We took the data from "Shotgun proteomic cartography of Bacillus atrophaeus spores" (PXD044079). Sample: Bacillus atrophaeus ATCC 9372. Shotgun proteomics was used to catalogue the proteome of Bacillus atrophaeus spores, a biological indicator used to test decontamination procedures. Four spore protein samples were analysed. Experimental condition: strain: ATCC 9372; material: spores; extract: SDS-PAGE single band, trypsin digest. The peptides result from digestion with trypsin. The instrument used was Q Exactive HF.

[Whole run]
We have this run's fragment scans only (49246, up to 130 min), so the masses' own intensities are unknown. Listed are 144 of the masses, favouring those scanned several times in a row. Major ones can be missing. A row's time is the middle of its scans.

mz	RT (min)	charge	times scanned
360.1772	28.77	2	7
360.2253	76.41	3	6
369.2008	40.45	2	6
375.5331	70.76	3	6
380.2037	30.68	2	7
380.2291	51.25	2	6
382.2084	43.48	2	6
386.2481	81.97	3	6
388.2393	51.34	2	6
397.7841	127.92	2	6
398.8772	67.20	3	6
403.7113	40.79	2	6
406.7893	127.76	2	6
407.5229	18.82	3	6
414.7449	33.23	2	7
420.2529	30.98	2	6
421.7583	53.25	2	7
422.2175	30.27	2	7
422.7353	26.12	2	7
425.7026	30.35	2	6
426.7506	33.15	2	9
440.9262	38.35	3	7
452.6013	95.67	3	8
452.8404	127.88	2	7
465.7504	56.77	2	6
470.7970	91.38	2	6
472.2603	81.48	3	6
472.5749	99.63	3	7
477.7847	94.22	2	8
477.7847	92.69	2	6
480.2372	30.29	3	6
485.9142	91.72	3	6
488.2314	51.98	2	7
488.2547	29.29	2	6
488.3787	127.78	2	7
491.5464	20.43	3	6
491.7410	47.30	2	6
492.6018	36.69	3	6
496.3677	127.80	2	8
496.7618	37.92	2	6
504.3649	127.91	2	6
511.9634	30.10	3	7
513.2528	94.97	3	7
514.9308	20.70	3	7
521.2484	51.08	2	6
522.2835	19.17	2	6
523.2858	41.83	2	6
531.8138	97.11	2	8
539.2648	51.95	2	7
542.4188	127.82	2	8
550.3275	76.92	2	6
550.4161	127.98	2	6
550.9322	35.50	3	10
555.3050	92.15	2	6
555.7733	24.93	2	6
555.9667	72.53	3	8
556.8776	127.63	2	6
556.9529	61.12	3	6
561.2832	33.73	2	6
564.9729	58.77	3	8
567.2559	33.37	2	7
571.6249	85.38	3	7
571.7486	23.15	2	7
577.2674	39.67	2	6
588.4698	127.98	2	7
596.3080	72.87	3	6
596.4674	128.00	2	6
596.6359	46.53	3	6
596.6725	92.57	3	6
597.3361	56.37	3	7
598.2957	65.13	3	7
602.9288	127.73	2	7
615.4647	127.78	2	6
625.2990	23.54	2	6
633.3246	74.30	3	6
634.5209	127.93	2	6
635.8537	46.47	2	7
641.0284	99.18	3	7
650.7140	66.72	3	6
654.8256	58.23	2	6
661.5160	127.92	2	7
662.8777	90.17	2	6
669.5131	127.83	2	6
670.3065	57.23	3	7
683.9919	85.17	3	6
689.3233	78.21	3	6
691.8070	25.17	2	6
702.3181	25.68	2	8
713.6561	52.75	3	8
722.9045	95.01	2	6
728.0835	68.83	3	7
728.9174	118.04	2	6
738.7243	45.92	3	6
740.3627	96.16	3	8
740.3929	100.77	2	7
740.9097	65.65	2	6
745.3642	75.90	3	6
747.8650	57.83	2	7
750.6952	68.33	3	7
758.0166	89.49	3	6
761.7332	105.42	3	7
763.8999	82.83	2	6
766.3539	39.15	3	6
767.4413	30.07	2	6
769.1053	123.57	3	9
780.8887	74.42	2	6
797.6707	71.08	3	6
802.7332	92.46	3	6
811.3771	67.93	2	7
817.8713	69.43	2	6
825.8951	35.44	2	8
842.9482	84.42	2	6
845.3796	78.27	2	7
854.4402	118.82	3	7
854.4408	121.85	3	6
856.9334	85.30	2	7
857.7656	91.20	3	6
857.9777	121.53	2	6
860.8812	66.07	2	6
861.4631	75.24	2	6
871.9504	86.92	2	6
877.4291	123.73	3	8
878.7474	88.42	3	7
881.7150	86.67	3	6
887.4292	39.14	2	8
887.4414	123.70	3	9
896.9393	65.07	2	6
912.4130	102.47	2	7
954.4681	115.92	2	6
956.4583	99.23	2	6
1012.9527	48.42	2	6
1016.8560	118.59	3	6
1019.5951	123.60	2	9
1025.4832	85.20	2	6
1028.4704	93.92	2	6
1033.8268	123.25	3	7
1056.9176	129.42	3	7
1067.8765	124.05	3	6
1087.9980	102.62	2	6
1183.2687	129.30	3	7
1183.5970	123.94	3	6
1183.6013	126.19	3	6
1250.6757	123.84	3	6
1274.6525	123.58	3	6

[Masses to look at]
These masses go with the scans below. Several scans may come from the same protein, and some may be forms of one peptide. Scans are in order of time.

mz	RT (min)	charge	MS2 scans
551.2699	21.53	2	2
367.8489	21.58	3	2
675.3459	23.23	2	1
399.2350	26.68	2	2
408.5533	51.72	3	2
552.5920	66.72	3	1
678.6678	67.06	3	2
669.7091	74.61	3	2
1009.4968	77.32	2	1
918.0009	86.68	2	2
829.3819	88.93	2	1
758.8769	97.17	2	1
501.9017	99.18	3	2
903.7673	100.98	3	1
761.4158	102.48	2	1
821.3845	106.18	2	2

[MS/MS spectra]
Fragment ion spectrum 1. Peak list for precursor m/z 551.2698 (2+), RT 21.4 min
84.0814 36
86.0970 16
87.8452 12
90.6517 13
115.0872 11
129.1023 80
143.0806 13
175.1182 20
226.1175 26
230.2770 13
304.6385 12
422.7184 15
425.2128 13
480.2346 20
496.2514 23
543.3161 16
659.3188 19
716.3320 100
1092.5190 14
Rank 1: AADKGYASYR
Estimated confidence: 0.99
Next best: none found
What each peak is: 175.1182 -> y1, 425.2128 -> y3, 496.2514 -> y4, 659.3188 -> y5, 716.3320 -> y6, 422.7184 -> y7(2+), 480.2346 -> y8(2+), 143.0806 -> b2, 115.0872 -> a2, 84.0814 -> imm. K-NH3

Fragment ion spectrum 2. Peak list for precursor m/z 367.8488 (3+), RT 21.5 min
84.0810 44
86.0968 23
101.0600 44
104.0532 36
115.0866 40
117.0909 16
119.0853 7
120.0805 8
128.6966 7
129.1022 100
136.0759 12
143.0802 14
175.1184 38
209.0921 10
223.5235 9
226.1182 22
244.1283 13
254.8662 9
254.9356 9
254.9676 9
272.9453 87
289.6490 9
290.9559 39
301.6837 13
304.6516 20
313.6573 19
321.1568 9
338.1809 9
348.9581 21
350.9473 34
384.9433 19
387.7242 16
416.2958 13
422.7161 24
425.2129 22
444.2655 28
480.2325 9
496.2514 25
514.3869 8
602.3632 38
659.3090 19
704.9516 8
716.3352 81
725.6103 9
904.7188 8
Same neutral mass as scan 1, at another charge and at about the same time. The peaks in common include that scan's b2, y1, y3, y4, y5, y6, y7(2+) and y8(2+).
Rank 1: AADKGYASYR
Estimated confidence: 0.99
Next best: none found
What each peak is: 175.1184 -> y1, 338.1809 -> y2, 425.2129 -> y3, 496.2514 -> y4, 659.3090 -> y5, 716.3352 -> y6, 422.7161 -> y7(2+), 480.2325 -> y8(2+), 143.0802 -> b2, 321.1568 -> y2-NH3, 115.0866 -> a2, 84.0810 -> imm. K-NH3, 136.0759 -> imm. Y

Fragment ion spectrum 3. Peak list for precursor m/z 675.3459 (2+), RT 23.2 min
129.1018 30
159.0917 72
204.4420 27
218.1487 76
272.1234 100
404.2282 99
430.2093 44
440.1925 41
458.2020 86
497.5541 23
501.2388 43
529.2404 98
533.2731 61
Rank 1: EVWNYNVNLAK
Estimated confidence: 0.60
Next best: none found
What each peak is: 218.1487 -> y2, 529.2404 -> b4, 129.1018 -> y1-H2O, 159.0917 -> imm. W

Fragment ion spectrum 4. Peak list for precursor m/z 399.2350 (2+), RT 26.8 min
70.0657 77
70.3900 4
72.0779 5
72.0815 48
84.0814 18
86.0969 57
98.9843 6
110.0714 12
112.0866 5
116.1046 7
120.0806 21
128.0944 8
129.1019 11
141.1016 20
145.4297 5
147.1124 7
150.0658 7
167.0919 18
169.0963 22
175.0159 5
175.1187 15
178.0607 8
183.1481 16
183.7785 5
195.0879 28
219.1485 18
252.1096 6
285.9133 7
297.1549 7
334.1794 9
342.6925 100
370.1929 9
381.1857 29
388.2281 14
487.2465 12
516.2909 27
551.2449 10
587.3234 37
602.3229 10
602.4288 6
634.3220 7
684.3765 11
Rank 1: LPAQVNR
Estimated confidence: 0.99
Next best: none found
What each peak is: 175.1187 -> y1, 388.2281 -> y3, 516.2909 -> y4, 587.3234 -> y5, 684.3765 -> y6, 342.6925 -> y6(2+), 334.1794 -> y6-NH3(2+), 183.1481 -> a2, 141.1016 -> int(PA-CO), 169.0963 -> int(PA), 297.1549 -> int(PAQ), 70.0657 -> imm. P, 72.0815 -> imm. V, 86.0969 -> imm. L/I, 112.0866 -> imm. R-NH3

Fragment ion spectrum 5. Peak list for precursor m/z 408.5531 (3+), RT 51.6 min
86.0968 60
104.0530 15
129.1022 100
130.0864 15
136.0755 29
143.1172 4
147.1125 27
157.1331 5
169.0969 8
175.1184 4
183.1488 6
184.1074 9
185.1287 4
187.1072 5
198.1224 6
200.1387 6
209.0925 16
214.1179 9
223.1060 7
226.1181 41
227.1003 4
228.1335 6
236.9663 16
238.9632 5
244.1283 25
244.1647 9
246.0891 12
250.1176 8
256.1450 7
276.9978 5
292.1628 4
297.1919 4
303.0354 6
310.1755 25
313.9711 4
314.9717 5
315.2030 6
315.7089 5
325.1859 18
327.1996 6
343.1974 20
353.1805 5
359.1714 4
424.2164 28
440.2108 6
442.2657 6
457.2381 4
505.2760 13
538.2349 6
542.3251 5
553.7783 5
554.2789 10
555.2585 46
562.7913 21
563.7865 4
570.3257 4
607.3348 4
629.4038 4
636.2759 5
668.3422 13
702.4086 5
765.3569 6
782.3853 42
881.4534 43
Rank 1: VDKVNIMNYK
Estimated confidence: 0.99
Next best: none found
What each peak is: 147.1125 -> y1, 310.1755 -> y2, 424.2164 -> y3, 555.2585 -> y4, 668.3422 -> y5, 782.3853 -> y6, 881.4534 -> y7, 505.2760 -> y8(2+), 562.7913 -> y9(2+), 343.1974 -> b3, 442.2657 -> b4, 129.1022 -> y1-H2O, 130.0864 -> y1-NH3, 292.1628 -> y2-H2O, 538.2349 -> y4-NH3, 765.3569 -> y6-NH3, 554.2789 -> y9-NH3(2+), 325.1859 -> b3-H2O, 187.1072 -> a2, 315.2030 -> a3, 200.1387 -> int(NI-CO), 214.1179 -> int(VN), 228.1335 -> int(NI), 244.1283 -> int(DK), 246.0891 -> int(MN), 327.1996 -> int(VNI), 359.1714 -> int(NIM), 457.2381 -> int(DKVN), 86.0968 -> imm. L/I, 104.0530 -> imm. M, 136.0755 -> imm. Y

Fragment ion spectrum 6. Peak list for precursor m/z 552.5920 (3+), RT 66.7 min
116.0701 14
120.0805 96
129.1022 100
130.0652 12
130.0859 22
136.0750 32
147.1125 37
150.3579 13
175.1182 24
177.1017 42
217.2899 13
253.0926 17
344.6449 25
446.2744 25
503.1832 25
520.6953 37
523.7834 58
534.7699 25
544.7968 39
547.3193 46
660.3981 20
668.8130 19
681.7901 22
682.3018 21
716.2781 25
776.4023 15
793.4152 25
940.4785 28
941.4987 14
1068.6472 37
Rank 1: GFDHC(cam)VFVDREFK
Estimated confidence: 0.90
Next best: none found
What each peak is: 147.1125 -> y1, 793.4152 -> y6, 940.4785 -> y7, 668.8130 -> y10(2+), 716.2781 -> b6, 681.7901 -> b11(2+), 129.1022 -> y1-H2O, 130.0859 -> y1-NH3, 776.4023 -> y6-NH3, 177.1017 -> a2, 120.0805 -> imm. F

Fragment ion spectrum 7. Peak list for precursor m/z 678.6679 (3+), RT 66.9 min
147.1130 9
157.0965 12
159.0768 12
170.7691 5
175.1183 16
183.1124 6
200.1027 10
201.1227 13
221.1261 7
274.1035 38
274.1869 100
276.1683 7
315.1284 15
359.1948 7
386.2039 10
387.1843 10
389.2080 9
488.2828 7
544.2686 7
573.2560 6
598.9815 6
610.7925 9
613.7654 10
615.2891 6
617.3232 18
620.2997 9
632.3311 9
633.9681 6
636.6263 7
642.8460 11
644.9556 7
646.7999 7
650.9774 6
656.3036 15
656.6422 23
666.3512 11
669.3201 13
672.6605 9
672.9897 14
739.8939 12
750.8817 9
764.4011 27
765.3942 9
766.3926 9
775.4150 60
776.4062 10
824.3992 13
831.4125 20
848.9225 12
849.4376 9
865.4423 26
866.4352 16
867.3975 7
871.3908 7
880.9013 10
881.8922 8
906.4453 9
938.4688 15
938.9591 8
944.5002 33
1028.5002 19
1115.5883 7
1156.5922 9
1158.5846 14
Rank 1: SADLM(ox)TDKKYTFEVDVR
Estimated confidence: 0.99
Next best: none found
What each peak is: 175.1183 -> y1, 274.1869 -> y2, 389.2080 -> y3, 488.2828 -> y4, 617.3232 -> y5, 764.4011 -> y6, 865.4423 -> y7, 1028.5002 -> y8, 1156.5922 -> y9, 642.8460 -> y10(2+), 750.8817 -> y12(2+), 824.3992 -> y13(2+), 938.4688 -> y15(2+), 159.0768 -> b2, 274.1035 -> b3, 387.1843 -> b4, 880.9013 -> b15(2+), 672.6605 -> precursor-H2O(3+), 672.9897 -> precursor-NH3(3+)

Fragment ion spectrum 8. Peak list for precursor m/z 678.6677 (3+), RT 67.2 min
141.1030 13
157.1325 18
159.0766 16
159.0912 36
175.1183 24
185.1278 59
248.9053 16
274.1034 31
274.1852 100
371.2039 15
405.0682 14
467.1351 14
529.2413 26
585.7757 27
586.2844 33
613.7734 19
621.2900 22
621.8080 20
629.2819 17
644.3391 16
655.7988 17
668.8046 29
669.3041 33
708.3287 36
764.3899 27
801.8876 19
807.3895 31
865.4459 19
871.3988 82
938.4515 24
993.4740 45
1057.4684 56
Same precursor as scan 7 and at about the same time. The peaks in common include scan 7's b2, b3, y1, y2, y6, y7 and y15(2+).
Rank 1: SADLM(ox)TDKKYTFEVDVR
Estimated confidence: 0.90
Next best: none found
What each peak is: 175.1183 -> y1, 274.1852 -> y2, 764.3899 -> y6, 865.4459 -> y7, 938.4515 -> y15(2+), 159.0766 -> b2, 274.1034 -> b3, 371.2039 -> y3-H2O

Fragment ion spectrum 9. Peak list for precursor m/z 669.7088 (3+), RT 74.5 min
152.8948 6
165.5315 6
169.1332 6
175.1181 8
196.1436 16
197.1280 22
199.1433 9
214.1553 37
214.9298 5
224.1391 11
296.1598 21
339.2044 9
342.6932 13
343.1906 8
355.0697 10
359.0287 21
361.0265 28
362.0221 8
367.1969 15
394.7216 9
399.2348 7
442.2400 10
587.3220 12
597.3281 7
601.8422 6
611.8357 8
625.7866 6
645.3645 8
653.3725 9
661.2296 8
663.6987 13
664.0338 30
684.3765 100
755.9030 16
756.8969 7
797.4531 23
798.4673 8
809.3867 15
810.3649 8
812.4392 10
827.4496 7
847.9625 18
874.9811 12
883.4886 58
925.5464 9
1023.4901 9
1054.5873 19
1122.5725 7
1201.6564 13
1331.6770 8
Compared with scan 4, the neutral mass is about 1209.65 Da heavier. The peaks in common include scan 4's y1, y5, y6 and y6(2+).
Rank 1: QIAALTAHFEKLPAQVNR
Estimated confidence: 0.99
Next best: none found
What each peak is: 175.1181 -> y1, 587.3220 -> y5, 684.3765 -> y6, 342.6932 -> y6(2+), 797.4531 -> y7, 399.2348 -> y7(2+), 925.5464 -> y8, 1054.5873 -> y9, 1201.6564 -> y10, 755.9030 -> y13(2+), 812.4392 -> y14(2+), 847.9625 -> y15(2+), 883.4886 -> y16(2+), 874.9811 -> y16-NH3(2+), 224.1391 -> b2-H2O, 296.1598 -> b3-NH3, 367.1969 -> b4-NH3, 394.7216 -> b8-H2O(2+), 653.3725 -> b12-H2O(2+), 214.1553 -> a2, 663.6987 -> precursor-H2O(3+), 664.0338 -> precursor-NH3(3+)

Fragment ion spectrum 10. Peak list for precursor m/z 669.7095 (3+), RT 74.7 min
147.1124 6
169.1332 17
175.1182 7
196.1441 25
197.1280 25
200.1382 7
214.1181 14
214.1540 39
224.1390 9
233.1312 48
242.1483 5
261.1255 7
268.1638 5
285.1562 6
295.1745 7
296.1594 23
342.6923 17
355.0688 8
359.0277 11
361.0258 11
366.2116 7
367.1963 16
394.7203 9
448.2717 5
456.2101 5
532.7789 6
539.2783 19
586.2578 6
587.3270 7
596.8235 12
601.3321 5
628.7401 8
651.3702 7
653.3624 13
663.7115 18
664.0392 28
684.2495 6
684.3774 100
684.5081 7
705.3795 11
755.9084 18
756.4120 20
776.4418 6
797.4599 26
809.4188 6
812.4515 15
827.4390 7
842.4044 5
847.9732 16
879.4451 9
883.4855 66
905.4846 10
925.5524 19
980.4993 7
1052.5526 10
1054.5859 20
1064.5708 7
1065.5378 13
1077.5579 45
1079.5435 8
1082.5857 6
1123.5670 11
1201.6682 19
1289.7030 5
Same precursor as scan 9 and at about the same time. Shared peaks include that scan's y7, y8, y9, y10, y13(2+), y14(2+), y15(2+) and y16(2+).
Rank 1: QIAALTAHFEKLPAQVNR
Estimated confidence: 0.99
Next best: none found
What each peak is: 175.1182 -> y1, 587.3270 -> y5, 684.3774 -> y6, 342.6923 -> y6(2+), 797.4599 -> y7, 925.5524 -> y8, 1054.5859 -> y9, 1201.6682 -> y10, 601.3321 -> y10(2+), 705.3795 -> y12(2+), 755.9084 -> y13(2+), 812.4515 -> y14(2+), 847.9732 -> y15(2+), 883.4855 -> y16(2+), 242.1483 -> b2, 224.1390 -> b2-H2O, 295.1745 -> b3-H2O, 296.1594 -> b3-NH3, 366.2116 -> b4-H2O, 367.1963 -> b4-NH3, 651.3702 -> b7-H2O, 394.7203 -> b8-H2O(2+), 1065.5378 -> b10-NH3, 532.7789 -> b10-H2O(2+), 596.8235 -> b11-H2O(2+), 653.3624 -> b12-H2O(2+), 214.1540 -> a2, 663.7115 -> precursor-H2O(3+), 664.0392 -> precursor-NH3(3+), 756.4120 -> y13(2+) isotope
Likely also present: VNAFETVQTVTK [z=2] - 147.1124 -> y1, 214.1181 -> b2, 285.1562 -> b3, 448.2717 -> y4, 905.4846 -> y8, 1052.5526 -> y9

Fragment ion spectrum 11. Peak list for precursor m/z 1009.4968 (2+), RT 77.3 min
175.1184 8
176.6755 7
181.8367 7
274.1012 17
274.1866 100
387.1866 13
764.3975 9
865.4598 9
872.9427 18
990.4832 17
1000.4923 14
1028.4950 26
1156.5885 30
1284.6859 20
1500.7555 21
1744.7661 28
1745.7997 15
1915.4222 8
Relative to scan 8, this peptide measures about 16.00 Da lighter. The peaks in common include scan 8's b3, y1 and y2.
Rank 1: SADLMTDKKYTFEVDVR
Estimated confidence: 0.99
Next best: none found
What each peak is: 175.1184 -> y1, 274.1866 -> y2, 1028.4950 -> y8, 1156.5885 -> y9, 1284.6859 -> y10, 1500.7555 -> y12, 872.9427 -> y14(2+), 274.1012 -> b3, 387.1866 -> b4, 990.4832 -> b9, 1000.4923 -> precursor-H2O(2+)

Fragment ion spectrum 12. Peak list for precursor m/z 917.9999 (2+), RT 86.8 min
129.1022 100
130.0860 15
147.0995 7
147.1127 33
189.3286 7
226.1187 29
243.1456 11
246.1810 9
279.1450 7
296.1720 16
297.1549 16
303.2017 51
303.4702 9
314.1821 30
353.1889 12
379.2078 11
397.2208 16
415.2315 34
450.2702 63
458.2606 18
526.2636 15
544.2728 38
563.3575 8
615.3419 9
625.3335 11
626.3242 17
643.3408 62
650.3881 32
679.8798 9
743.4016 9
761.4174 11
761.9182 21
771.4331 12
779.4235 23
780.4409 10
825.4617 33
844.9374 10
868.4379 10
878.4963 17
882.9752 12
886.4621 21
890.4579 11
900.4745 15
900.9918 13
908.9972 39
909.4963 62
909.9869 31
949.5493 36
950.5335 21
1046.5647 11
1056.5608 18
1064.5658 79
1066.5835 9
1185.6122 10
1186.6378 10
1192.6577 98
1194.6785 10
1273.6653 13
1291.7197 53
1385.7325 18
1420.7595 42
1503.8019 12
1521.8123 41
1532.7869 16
Rank 1: ANKTEVKDAVESIFGVK
Estimated confidence: 0.99
Next best: none found
What each peak is: 147.1127 -> y1, 246.1810 -> y2, 303.2017 -> y3, 450.2702 -> y4, 563.3575 -> y5, 650.3881 -> y6, 779.4235 -> y7, 878.4963 -> y8, 949.5493 -> y9, 1064.5658 -> y10, 1192.6577 -> y11, 1291.7197 -> y12, 1420.7595 -> y13, 1521.8123 -> y14, 761.4174 -> y14(2+), 825.4617 -> y15(2+), 314.1821 -> b3, 415.2315 -> b4, 544.2728 -> b5, 643.3408 -> b6, 771.4331 -> b7, 886.4621 -> b8, 1056.5608 -> b10, 1185.6122 -> b11, 1385.7325 -> b13, 1532.7869 -> b14, 844.9374 -> b16(2+), 129.1022 -> y1-H2O, 130.0860 -> y1-NH3, 1046.5647 -> y10-H2O, 1503.8019 -> y14-H2O, 296.1720 -> b3-H2O, 297.1549 -> b3-NH3, 397.2208 -> b4-H2O, 526.2636 -> b5-H2O, 625.3335 -> b6-H2O, 626.3242 -> b6-NH3, 868.4379 -> b8-H2O, 615.3419 -> a6, 908.9972 -> precursor-H2O(2+), 909.4963 -> precursor-NH3(2+), 243.1456 -> int(NK), 458.2606 -> int(KTEV), 761.9182 -> y14(2+) isotope

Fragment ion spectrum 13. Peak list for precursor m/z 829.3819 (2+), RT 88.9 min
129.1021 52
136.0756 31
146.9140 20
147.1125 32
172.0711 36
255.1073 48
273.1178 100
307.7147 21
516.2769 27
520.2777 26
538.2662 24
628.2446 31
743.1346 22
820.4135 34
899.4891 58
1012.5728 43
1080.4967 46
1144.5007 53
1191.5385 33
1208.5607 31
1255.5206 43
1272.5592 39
Rank 1: GNTLQTNDFM(ox)EIMK
Estimated confidence: 0.85
Next best: none found
What each peak is: 147.1125 -> y1, 520.2777 -> y4, 1144.5007 -> y9, 1272.5592 -> y10, 172.0711 -> b2, 273.1178 -> b3, 129.1021 -> y1-H2O, 1080.4967 -> y9-CH4SO, 1208.5607 -> y10-CH4SO, 1255.5206 -> y10-NH3, 255.1073 -> b3-H2O

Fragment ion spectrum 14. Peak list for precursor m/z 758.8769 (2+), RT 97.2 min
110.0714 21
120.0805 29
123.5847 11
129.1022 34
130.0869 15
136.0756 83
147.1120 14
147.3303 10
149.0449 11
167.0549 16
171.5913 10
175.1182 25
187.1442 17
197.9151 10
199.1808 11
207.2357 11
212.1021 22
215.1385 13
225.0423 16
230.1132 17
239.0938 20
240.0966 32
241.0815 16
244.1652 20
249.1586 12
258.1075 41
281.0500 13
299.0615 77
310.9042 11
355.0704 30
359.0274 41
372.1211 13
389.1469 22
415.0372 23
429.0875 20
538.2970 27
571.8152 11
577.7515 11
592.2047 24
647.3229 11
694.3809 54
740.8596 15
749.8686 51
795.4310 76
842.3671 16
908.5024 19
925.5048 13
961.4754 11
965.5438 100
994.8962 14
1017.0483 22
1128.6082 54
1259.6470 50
Rank 1: QEMYGLTGVSIYR
Estimated confidence: 0.99
Next best: none found
What each peak is: 175.1182 -> y1, 538.2970 -> y4, 694.3809 -> y6, 795.4310 -> y7, 908.5024 -> y8, 965.5438 -> y9, 1128.6082 -> y10, 1259.6470 -> y11, 258.1075 -> b2, 389.1469 -> b3, 240.0966 -> b2-H2O, 241.0815 -> b2-NH3, 372.1211 -> b3-NH3, 592.2047 -> b5-NH3, 230.1132 -> a2, 749.8686 -> precursor-H2O(2+), 187.1442 -> int(LT-CO), 215.1385 -> int(LT), 136.0756 -> imm. Y

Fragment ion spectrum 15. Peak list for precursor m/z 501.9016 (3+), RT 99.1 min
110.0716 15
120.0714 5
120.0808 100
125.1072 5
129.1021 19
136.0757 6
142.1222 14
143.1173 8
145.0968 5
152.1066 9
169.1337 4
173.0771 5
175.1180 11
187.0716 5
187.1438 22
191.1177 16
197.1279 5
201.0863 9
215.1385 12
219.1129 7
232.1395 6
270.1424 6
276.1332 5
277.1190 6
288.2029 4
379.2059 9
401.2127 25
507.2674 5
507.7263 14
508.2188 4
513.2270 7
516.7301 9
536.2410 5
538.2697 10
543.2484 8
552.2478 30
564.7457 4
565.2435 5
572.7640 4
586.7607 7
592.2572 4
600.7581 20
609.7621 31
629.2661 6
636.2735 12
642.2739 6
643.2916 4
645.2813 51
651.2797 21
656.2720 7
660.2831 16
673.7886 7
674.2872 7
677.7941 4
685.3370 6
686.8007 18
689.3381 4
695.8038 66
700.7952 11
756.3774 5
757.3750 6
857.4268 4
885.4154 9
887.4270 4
Rank 1: LTADSKEIEIFEA plus a calcium ion in place of two protons (+37.947 Da), site not determined
Estimated confidence: 0.90
Next best: none found
What each peak is: 552.2478 -> y9(2+), 609.7621 -> y10(2+), 645.2813 -> y11(2+), 695.8038 -> y12(2+), 215.1385 -> b2, 513.2270 -> b9(2+), 201.0863 -> y2-H2O, 543.2484 -> y9-H2O(2+), 600.7581 -> y10-H2O(2+), 636.2735 -> y11-H2O(2+), 686.8007 -> y12-H2O(2+), 197.1279 -> b2-H2O, 187.1438 -> a2, 187.0716 -> int(AD), 277.1190 -> int(FE), 120.0808 -> imm. F

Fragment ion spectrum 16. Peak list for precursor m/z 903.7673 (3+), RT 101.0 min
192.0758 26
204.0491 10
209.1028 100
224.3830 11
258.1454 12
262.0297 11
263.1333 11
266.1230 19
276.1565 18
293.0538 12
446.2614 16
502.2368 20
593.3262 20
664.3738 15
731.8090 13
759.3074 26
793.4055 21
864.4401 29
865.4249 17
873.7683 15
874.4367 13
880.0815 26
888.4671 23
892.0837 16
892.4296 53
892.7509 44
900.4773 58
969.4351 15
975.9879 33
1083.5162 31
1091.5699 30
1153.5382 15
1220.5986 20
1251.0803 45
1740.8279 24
Rank 1: AHGYDTNPIGGYDKENIAEAFGLEK
Estimated confidence: 0.99
Next best: none found
What each peak is: 276.1565 -> y2, 446.2614 -> y4, 593.3262 -> y5, 664.3738 -> y6, 793.4055 -> y7, 864.4401 -> y8, 1091.5699 -> y10, 1220.5986 -> y11, 1740.8279 -> y16, 975.9879 -> y18(2+), 1083.5162 -> y20(2+), 1251.0803 -> y23(2+), 880.0815 -> y24(3+), 209.1028 -> b2, 266.1230 -> b3, 759.3074 -> b7, 969.4351 -> b9, 258.1454 -> y2-H2O

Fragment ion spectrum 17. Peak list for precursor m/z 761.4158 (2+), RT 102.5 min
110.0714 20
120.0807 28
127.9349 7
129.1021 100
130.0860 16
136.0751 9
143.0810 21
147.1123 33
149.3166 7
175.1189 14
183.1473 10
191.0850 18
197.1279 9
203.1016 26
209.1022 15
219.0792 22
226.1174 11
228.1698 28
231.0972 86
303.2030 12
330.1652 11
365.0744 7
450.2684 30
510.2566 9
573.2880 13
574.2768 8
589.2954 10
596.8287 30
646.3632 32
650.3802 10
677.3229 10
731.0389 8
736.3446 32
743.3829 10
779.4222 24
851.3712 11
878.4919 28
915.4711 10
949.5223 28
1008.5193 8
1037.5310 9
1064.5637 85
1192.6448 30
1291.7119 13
Relative to scan 12, this peptide measures about 313.17 Da lighter. Shared peaks include scan 12's y3, y4, y6, y7, y8, y10, y11 and y12. Moved by the same mass: scan 12's b5 to 231.0972 (b2 here), b6 to 330.1652 (b3 here), b8 to 573.2880 (b5 here), b10 to 743.3829 (b7 here).
Rank 1: TEVKDAVESIFGVK
Estimated confidence: 0.90
Next best: none found
What each peak is: 147.1123 -> y1, 303.2030 -> y3, 450.2684 -> y4, 650.3802 -> y6, 779.4222 -> y7, 878.4919 -> y8, 949.5223 -> y9, 1064.5637 -> y10, 1192.6448 -> y11, 596.8287 -> y11(2+), 1291.7119 -> y12, 646.3632 -> y12(2+), 231.0972 -> b2, 330.1652 -> b3, 573.2880 -> b5, 743.3829 -> b7, 129.1021 -> y1-H2O, 130.0860 -> y1-NH3, 228.1698 -> y2-H2O, 203.1016 -> a2, 120.0807 -> imm. F

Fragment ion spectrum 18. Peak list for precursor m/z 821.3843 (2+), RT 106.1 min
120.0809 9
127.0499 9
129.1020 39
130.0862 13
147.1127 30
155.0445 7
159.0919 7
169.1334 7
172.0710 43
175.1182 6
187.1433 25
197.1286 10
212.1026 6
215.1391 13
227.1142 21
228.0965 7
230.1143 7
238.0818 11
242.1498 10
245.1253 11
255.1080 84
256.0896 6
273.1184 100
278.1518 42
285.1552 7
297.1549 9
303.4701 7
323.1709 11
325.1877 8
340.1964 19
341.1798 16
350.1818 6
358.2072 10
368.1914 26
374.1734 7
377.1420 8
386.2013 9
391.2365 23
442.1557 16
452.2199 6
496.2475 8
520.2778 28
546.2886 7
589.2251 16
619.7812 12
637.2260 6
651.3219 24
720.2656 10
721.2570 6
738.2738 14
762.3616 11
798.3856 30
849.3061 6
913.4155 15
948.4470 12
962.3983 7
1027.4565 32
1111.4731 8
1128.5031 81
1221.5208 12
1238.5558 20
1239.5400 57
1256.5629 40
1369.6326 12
Compared with scan 13, this peptide measures about 16.00 Da lighter. The peaks in common include scan 13's b2, b3, y1 and y4. Shifted by that mass: that scan's y9 to 1128.5031, y10 to 1256.5629.
Rank 1: GNTLQTNDFMEIMK
Estimated confidence: 0.99
Next best: none found
What each peak is: 147.1127 -> y1, 278.1518 -> y2, 391.2365 -> y3, 520.2778 -> y4, 651.3219 -> y5, 798.3856 -> y6, 913.4155 -> y7, 1027.4565 -> y8, 1128.5031 -> y9, 1256.5629 -> y10, 1369.6326 -> y11, 172.0710 -> b2, 273.1184 -> b3, 386.2013 -> b4, 129.1020 -> y1-H2O, 130.0862 -> y1-NH3, 1111.4731 -> y9-NH3, 1238.5558 -> y10-H2O, 1239.5400 -> y10-NH3, 619.7812 -> y10-H2O(2+), 155.0445 -> b2-NH3, 255.1080 -> b3-H2O, 256.0896 -> b3-NH3, 368.1914 -> b4-H2O, 496.2475 -> b5-H2O, 245.1253 -> a3, 358.2072 -> a4, 187.1433 -> int(TL-CO), 197.1286 -> int(TL-H2O), 212.1026 -> int(QT-H2O), 215.1391 -> int(TL), 230.1143 -> int(QT), 242.1498 -> int(LQ), 374.1734 -> int(MEI), 377.1420 -> int(NDF), 120.0809 -> imm. F

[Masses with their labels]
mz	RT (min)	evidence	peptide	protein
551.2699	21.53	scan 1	AADKGYASYR	Dehydrogenase (A0ABM5LTB2)
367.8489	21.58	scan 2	AADKGYASYR	Dehydrogenase (A0ABM5LTB2)
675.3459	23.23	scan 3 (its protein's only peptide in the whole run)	EVWNYNVNLAK (uncertain)	DUF4015 domain-containing protein (A0ABN3Z7S3), if the peptide is right (rests on one peptide)
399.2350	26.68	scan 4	LPAQVNR	Dehydrogenase (A0ABM5LTB2)
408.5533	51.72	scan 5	VDKVNIMNYK	rplW
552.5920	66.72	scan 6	GFDHC(cam)VFVDREFK	16S rRNA (Guanine(966)-N(2))-methyltransferase RsmD (A0ABN3ZC24)
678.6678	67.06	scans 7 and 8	SADLM(ox)TDKKYTFEVDVR	rplW
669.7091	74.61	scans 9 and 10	QIAALTAHFEKLPAQVNR	Dehydrogenase (A0ABM5LTB2)
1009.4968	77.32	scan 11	SADLMTDKKYTFEVDVR	rplW
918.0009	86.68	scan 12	ANKTEVKDAVESIFGVK	rplW
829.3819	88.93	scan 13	GNTLQTNDFM(ox)EIMK	Dehydrogenase (A0ABM5LTB2)
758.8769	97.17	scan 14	QEMYGLTGVSIYR	16S rRNA (Guanine(966)-N(2))-methyltransferase RsmD (A0ABN3ZC24)
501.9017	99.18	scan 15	LTADSKEIEIFEA, carrying a calcium ion in place of two protons (+37.947 Da) at an undetermined site	rplW
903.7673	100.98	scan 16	AHGYDTNPIGGYDKENIAEAFGLEK	Dehydrogenase (A0ABM5LTB2)
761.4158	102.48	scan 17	TEVKDAVESIFGVK	rplW
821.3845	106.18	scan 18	GNTLQTNDFMEIMK	Dehydrogenase (A0ABM5LTB2)

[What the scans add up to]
- Scans 1, 2, 4, 9, 10, 13, 16 and 18: 5 peptides of Dehydrogenase (BATR1942_00615, A0ABM5LTB2). These scans cover residues 2-15, 118-135, 155-179 and 193-202 of its 212 residues.
- Scans 5, 7, 8, 11, 12, 15 and 17: 5 peptides of Large ribosomal subunit protein uL23 (rplW, A0ABM5M3R8). These scans cover residues 17-60 and 83-95 of its 95 residues.
- Scans 6 and 14: 2 peptides of 16S rRNA (Guanine(966)-N(2))-methyltransferase RsmD (BATR1942_05290, A0ABN3ZC24). These scans cover residues 63-75 and 169-181 of its 185 residues.